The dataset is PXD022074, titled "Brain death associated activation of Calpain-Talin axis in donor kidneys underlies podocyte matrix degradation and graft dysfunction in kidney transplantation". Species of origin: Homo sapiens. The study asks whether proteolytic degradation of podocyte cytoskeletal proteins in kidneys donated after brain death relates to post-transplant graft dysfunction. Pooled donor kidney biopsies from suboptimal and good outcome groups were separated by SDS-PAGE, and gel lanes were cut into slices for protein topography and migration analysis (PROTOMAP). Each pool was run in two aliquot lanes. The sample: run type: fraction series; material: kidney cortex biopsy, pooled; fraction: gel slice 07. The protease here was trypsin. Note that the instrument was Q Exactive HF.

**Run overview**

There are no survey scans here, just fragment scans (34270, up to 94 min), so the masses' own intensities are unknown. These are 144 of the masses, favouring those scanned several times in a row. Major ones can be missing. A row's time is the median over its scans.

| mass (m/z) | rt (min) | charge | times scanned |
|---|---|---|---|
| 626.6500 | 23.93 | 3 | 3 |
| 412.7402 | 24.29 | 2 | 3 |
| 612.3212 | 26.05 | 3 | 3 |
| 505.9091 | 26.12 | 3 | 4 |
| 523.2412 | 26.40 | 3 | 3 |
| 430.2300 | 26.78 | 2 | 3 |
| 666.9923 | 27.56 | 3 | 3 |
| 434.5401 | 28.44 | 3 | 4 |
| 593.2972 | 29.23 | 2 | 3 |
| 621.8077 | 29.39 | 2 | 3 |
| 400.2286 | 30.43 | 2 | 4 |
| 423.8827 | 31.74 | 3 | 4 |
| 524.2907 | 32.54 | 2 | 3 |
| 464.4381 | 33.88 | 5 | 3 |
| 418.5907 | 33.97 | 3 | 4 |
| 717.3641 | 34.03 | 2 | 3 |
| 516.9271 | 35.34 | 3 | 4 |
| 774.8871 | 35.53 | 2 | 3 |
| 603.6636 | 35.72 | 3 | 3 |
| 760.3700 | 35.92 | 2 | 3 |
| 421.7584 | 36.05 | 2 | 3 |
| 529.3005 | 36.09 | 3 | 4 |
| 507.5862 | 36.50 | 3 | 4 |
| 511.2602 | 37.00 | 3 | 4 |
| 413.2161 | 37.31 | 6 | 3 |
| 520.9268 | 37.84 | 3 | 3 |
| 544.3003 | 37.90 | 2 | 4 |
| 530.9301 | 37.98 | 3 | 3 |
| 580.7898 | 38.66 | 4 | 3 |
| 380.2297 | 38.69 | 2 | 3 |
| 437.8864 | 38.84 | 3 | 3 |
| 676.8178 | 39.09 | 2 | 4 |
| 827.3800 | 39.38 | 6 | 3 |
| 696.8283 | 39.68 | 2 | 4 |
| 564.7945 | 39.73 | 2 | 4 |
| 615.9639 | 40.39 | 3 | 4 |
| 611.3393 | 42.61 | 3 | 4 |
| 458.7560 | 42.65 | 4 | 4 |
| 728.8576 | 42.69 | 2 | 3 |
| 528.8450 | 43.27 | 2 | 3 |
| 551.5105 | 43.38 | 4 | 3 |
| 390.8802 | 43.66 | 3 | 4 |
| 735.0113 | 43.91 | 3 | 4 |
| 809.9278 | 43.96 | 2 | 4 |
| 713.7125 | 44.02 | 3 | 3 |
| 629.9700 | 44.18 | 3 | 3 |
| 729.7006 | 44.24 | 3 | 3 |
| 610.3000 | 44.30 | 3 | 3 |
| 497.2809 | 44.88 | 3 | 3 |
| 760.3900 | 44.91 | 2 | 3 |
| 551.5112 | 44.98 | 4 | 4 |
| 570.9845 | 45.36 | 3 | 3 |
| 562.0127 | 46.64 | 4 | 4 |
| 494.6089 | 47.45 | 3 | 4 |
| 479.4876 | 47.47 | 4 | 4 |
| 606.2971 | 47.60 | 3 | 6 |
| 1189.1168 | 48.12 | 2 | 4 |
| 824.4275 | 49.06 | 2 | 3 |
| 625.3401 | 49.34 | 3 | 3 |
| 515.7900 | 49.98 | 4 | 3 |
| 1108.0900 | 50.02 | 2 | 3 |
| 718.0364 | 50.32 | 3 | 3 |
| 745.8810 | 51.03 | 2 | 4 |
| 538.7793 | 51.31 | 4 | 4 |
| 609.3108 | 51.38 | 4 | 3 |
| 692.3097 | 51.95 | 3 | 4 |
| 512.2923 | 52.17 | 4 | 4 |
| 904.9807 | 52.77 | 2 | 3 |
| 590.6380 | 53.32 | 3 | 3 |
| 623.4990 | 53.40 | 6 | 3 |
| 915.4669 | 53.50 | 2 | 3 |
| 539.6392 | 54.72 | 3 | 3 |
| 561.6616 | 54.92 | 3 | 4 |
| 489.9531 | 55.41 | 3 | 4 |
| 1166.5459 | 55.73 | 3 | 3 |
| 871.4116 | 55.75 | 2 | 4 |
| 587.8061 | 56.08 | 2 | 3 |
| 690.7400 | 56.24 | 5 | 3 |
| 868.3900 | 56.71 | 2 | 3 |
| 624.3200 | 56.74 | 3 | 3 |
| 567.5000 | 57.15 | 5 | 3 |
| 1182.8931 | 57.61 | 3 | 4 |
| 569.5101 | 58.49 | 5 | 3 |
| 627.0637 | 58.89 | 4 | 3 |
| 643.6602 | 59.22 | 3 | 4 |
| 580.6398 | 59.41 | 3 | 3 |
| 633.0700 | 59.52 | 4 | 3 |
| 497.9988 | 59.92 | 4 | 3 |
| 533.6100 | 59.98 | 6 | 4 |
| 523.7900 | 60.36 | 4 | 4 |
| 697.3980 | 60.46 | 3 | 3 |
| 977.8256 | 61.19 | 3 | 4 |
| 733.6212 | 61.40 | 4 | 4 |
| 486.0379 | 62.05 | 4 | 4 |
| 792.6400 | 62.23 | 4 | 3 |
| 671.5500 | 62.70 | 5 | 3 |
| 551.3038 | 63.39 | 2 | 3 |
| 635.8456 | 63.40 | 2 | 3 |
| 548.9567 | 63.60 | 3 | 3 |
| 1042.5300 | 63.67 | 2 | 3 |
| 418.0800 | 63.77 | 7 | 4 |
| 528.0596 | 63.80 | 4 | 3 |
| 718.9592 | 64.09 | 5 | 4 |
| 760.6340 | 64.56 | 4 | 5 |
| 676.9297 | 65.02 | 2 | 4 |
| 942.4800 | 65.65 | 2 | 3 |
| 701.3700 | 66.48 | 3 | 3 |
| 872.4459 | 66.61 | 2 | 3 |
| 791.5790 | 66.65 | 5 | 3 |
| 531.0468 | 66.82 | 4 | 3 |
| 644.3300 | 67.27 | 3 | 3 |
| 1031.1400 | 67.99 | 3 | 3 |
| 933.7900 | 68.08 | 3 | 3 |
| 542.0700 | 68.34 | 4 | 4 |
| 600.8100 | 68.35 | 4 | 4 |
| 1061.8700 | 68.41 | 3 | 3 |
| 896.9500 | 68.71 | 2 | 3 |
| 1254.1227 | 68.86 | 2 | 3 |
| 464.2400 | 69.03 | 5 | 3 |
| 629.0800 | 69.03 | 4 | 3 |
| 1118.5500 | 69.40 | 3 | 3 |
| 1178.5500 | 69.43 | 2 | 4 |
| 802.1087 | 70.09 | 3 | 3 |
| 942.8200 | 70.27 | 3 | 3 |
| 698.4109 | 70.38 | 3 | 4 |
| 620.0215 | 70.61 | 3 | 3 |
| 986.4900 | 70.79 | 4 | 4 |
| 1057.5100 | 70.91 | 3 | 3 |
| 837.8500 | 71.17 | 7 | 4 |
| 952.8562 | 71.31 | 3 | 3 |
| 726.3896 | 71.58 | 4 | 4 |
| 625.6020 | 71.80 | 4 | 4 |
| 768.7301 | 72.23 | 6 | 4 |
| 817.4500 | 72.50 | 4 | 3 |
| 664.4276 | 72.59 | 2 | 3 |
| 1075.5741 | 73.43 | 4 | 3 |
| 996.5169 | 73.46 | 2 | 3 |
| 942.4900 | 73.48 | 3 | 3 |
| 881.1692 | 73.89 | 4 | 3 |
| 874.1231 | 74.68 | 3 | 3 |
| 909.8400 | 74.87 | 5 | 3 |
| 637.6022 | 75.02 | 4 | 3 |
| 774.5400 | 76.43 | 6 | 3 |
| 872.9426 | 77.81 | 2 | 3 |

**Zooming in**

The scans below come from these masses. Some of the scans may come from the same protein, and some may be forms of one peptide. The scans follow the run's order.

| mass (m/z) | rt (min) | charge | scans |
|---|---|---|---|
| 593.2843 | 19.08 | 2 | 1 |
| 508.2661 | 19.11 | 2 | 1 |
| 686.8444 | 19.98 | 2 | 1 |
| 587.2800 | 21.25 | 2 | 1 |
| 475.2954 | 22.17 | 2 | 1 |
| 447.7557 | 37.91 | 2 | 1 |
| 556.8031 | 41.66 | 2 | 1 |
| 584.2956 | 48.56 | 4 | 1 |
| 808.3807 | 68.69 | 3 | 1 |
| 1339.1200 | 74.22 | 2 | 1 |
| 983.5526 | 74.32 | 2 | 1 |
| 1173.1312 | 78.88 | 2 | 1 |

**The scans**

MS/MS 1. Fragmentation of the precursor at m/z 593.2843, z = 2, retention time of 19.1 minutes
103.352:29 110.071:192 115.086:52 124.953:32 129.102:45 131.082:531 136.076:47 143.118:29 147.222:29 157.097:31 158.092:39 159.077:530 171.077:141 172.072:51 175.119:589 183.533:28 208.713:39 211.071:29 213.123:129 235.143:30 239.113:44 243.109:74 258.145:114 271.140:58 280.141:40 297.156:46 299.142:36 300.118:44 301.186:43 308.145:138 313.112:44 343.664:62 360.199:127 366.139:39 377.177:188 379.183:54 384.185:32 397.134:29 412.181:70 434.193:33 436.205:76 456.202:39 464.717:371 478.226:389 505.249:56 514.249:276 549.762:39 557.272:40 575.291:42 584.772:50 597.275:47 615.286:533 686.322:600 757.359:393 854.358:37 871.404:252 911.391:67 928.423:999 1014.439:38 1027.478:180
Assignments: 110.071: immonium H; 129.102: VG-CO internal; 131.082: a2; 157.097: VG internal; 158.092: y1-NH3; 159.077: b2; 172.072: GN internal; 175.119: y1; 239.113: HT internal; 243.109: GNA internal; 258.145: b3; 271.140: VGN internal; 280.141: AAH internal; 297.156: b4-H2O; 343.664: y6 2+; 377.177: y3; 379.183: y7 2+; 412.181: b5-NH3; 436.205: y8 2+; 456.202: y9-NH3 2+; 464.717: y9 2+; 478.226: y4; 505.249: y10-H2O 2+; 514.249: y10 2+; 549.762: y11 2+; 584.772: precursor-NH3 2+; 597.275: y5-H2O; 615.286: y5; 686.322: y6; 757.359: y7; 871.404: y8; 911.391: y9-NH3; 928.423: y9
What it could be:
* SAVGNAAHTSDR, probability 99%
Protein: Breast cancer anti-estrogen resistance protein 1 (BCAR1, P56945)

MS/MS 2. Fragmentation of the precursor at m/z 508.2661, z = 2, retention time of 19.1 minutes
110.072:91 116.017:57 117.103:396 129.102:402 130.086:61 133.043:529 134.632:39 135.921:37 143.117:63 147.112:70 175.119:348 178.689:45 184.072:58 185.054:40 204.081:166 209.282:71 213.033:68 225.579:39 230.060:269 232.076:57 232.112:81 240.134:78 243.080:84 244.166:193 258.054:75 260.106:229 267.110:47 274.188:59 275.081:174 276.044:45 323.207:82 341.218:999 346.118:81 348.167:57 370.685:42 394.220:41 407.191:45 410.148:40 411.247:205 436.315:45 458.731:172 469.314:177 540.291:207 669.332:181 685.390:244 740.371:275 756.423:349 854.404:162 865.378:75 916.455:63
Assignments: 129.102: y1-H2O; 130.086: y1-NH3; 133.043: immonium C(cam); 147.112: y1; 232.112: a2; 244.166: y2; 260.106: b2; 323.207: y3-H2O; 341.218: y3; 458.731: y8 2+; 469.314: y4; 685.390: y6; 756.423: y7; 916.455: y8
What it could be:
* VC[+57.0215]ASEKPPK, probability 99%
Protein: Ubiquitin carboxyl-terminal hydrolase 5 (USP5, P45974)
Probable second peptide in the scan: C[+57.0215]NAEEHVR (2+), giving 175.119: y1; 274.188: y2; 275.081: b2; 346.118: b3; 411.247: y3; 540.291: y4; 669.332: y5; 740.371: y6

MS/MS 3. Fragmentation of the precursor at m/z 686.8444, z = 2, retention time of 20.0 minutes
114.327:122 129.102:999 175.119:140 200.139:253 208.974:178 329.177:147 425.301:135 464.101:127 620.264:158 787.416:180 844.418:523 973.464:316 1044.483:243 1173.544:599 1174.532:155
Assignments: 175.119: y1; 200.139: b2; 329.177: b3; 787.416: y9; 844.418: y10; 973.464: y11; 1173.544: y13
What it could be:
* AKEAEGGAATAGPSR, probability 90%
Protein: Vacuolar protein sorting-associated protein 18 homolog (VPS18, Q9P253)

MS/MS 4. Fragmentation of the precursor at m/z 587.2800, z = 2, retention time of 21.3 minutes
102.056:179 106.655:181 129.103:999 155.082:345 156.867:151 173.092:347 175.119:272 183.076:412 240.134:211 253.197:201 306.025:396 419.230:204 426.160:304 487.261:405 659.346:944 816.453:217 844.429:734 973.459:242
Relative to scan 3, this peptide measures about 199.13 Da lighter. Recurring here: scan 3's y1, y10 and y11.
Assignments: 102.056: a1; 155.082: GP internal; 173.092: a2; 175.119: y1; 183.076: b2-H2O; 426.160: b5-H2O; 487.261: y5; 659.346: y7; 844.429: y10; 973.459: y11
What it could be:
* EAEGGAATAGPSR, probability 90%
Protein: Vacuolar protein sorting-associated protein 18 homolog (VPS18, Q9P253)

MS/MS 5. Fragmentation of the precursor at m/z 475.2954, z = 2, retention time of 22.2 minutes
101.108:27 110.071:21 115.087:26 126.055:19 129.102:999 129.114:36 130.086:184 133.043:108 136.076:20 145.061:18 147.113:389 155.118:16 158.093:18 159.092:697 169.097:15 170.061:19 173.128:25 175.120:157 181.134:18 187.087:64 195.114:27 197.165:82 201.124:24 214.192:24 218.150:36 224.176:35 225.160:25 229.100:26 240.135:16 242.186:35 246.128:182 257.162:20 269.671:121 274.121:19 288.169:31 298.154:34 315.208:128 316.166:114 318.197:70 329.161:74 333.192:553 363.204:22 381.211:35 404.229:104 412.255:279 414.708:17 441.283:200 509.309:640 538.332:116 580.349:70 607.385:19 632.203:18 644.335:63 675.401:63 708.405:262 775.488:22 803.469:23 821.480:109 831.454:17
Assignments: 101.108: a1; 129.102: y1-H2O; 130.086: y1-NH3; 147.113: y1; 169.097: AP internal; 195.114: PP internal; 201.124: y2-NH3; 214.192: a2; 218.150: y2; 224.176: b2-H2O; 225.160: b2-NH3; 240.135: AAP internal; 242.186: b2; 269.671: b6 2+; 315.208: y3; 318.197: b7 2+; 363.204: APPP internal; 412.255: y4; 441.283: b5; 509.309: y5; 538.332: b6; 580.349: y6; 708.405: y8; 803.469: b9; 821.480: y9
What it could be:
* KLGAAPPPAK, probability 99%
Protein: Vacuolar protein sorting-associated protein 18 homolog (VPS18, Q9P253)

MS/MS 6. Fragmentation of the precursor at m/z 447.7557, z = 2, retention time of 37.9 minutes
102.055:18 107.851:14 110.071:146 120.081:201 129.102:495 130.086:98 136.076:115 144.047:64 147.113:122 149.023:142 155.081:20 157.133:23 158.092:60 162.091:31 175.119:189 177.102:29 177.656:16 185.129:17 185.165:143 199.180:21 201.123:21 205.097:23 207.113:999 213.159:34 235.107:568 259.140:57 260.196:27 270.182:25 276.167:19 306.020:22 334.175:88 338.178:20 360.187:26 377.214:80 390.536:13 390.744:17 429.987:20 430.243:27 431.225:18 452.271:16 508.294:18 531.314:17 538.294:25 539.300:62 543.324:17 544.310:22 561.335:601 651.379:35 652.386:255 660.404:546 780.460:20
Assignments: 120.081: immonium F; 157.133: IA-CO internal; 158.092: y1-NH3; 175.119: y1; 185.129: IA internal; 185.165: VI-CO internal; 207.113: a2; 213.159: VI internal; 235.107: b2; 259.140: y2-NH3; 276.167: y2; 334.175: b3; 360.187: y3-NH3; 377.214: y3; 430.243: y4-H2O; 431.225: y4-NH3; 543.324: y5-H2O; 544.310: y5-NH3; 561.335: y5; 660.404: y6
What it could be:
* SFVIATTR, probability 99%
Protein: Vacuolar protein sorting-associated protein 18 homolog (VPS18, Q9P253)

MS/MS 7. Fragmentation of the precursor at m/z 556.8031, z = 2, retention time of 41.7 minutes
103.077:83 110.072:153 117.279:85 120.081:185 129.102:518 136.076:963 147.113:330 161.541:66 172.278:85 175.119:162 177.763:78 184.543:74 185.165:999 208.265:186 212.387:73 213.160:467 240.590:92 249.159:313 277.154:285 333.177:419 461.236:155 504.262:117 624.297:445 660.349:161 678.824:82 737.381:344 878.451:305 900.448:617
Assignments: 129.102: y1-H2O; 136.076: immonium Y; 147.113: y1; 185.165: a2; 213.160: b2; 249.159: LY-CO internal; 277.154: LY internal; 333.177: y3; 461.236: y4; 624.297: y5; 737.381: y6; 900.448: y7
What it could be:
* VLYLYQGEK, probability 99%
Protein: Constitutive coactivator of peroxisome proliferator-activated receptor gamma (FAM120B, Q96EK7)

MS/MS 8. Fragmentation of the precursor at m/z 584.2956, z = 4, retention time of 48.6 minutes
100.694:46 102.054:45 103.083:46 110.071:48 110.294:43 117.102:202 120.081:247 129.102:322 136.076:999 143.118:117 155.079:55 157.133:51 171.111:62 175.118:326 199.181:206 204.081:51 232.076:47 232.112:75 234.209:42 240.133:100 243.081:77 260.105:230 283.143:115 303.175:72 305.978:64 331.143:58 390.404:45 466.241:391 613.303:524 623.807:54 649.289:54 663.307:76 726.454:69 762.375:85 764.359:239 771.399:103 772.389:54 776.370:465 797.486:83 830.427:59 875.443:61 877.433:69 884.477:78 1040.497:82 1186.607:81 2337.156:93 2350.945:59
Assignments: 102.054: immonium E; 120.081: immonium F; 136.076: immonium Y; 143.118: LG-CO internal; 171.111: LG internal; 175.118: y1; 204.081: C[+57.0215]A-CO internal; 232.076: C[+57.0215]A internal; 232.112: a2; 260.105: b2; 303.175: y2; 331.143: b3; 466.241: y3; 613.303: y4; 776.370: y5; 830.427: y13 2+
What it could be:
* VC[+57.0215]ASEKPPKDLGYIYFYQR, probability 90%
Protein: Ubiquitin carboxyl-terminal hydrolase 5 (USP5, P45974)

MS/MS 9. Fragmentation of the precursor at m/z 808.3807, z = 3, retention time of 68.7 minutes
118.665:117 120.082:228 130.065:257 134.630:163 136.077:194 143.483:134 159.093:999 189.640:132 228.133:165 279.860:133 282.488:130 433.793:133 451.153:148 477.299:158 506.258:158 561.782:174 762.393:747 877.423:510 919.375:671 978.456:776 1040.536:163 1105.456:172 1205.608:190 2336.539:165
Assignments: 159.093: immonium W; 228.133: NL internal; 762.393: y7; 877.423: y8; 919.375: b7; 978.456: y9; 1105.456: b8; 1205.608: y11
What it could be:
* C[+57.0215]DMRENLWLNLTDGSILC[+57.0215]GR, probability 90%
Protein: Ubiquitin carboxyl-terminal hydrolase 5 (USP5, P45974)

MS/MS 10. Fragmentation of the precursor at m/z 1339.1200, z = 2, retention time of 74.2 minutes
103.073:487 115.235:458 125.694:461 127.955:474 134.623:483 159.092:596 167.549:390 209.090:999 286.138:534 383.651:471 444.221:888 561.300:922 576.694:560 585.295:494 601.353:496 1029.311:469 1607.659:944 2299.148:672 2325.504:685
Assignments: 159.092: immonium W; 286.138: b3; 561.300: y5; 585.295: b5; 1607.659: y15
What it could be:
* AVDWIFSHIDDLDAEAAMDISEGR picked at isotope +1, probability 60%
Protein: Ubiquitin carboxyl-terminal hydrolase 5 (USP5, P45974), if the peptide is right

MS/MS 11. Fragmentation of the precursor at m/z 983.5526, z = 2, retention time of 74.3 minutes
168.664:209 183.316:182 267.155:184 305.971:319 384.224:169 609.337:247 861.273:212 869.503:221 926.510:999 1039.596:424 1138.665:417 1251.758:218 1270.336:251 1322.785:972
Assignments: 869.503: y7; 926.510: y8; 1039.596: y9; 1138.665: y10; 1251.758: y11; 1322.785: y12
What it could be:
* MTPSNIAIVLGPNLLWAR, probability 90%
Protein: Rho GTPase-activating protein 17 (ARHGAP17, Q68EM7)

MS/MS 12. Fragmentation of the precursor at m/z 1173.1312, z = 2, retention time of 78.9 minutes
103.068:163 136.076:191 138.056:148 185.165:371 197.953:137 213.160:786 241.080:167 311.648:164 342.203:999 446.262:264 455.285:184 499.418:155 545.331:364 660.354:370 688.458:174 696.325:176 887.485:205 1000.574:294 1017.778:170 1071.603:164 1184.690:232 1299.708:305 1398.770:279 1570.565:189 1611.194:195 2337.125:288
Assignments: 136.076: immonium Y; 185.165: a2; 213.160: b2; 342.203: b3; 446.262: y4; 455.285: b4; 545.331: y5; 660.354: y6; 887.485: y8; 1000.574: y9; 1071.603: y10; 1184.690: y11; 1299.708: y12; 1398.770: y13
What it could be:
* VLELYEEAVDLALQVDVDLAK, probability 99%
Protein: Vacuolar protein sorting-associated protein 18 homolog (VPS18, Q9P253)

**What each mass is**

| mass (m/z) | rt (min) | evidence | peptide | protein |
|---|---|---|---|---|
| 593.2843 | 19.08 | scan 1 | SAVGNAAHTSDR | BCAR1 |
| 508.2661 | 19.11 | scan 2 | VC[+57.0215]ASEKPPK | USP5 |
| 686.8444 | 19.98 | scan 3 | AKEAEGGAATAGPSR | VPS18 |
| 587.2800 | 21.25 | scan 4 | EAEGGAATAGPSR | VPS18 |
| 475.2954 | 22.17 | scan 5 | KLGAAPPPAK | VPS18 |
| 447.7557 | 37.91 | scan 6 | SFVIATTR | VPS18 |
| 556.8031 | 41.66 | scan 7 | VLYLYQGEK | FAM120B |
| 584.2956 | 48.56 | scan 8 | VC[+57.0215]ASEKPPKDLGYIYFYQR | USP5 |
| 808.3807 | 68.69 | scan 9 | C[+57.0215]DMRENLWLNLTDGSILC[+57.0215]GR | USP5 |
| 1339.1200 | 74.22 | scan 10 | AVDWIFSHIDDLDAEAAMDISEGR picked at isotope +1 (uncertain) | USP5, if the peptide is right |
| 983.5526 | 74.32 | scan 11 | MTPSNIAIVLGPNLLWAR | ARHGAP17 |
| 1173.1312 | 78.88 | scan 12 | VLELYEEAVDLALQVDVDLAK | VPS18 |

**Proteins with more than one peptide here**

- Scans 2, 8 and 9: 3 peptides of Ubiquitin carboxyl-terminal hydrolase 5 (USP5, P45974). These scans cover residues 202-221 and 837-855 of its 858 residues. Scan 10 may belong here too.
- Scans 3, 4, 5, 6 and 12: 5 peptides of Vacuolar protein sorting-associated protein 18 homolog (VPS18, Q9P253). These scans cover residues 218-225, 719-739, 901-910 and 915-929 of its 973 residues.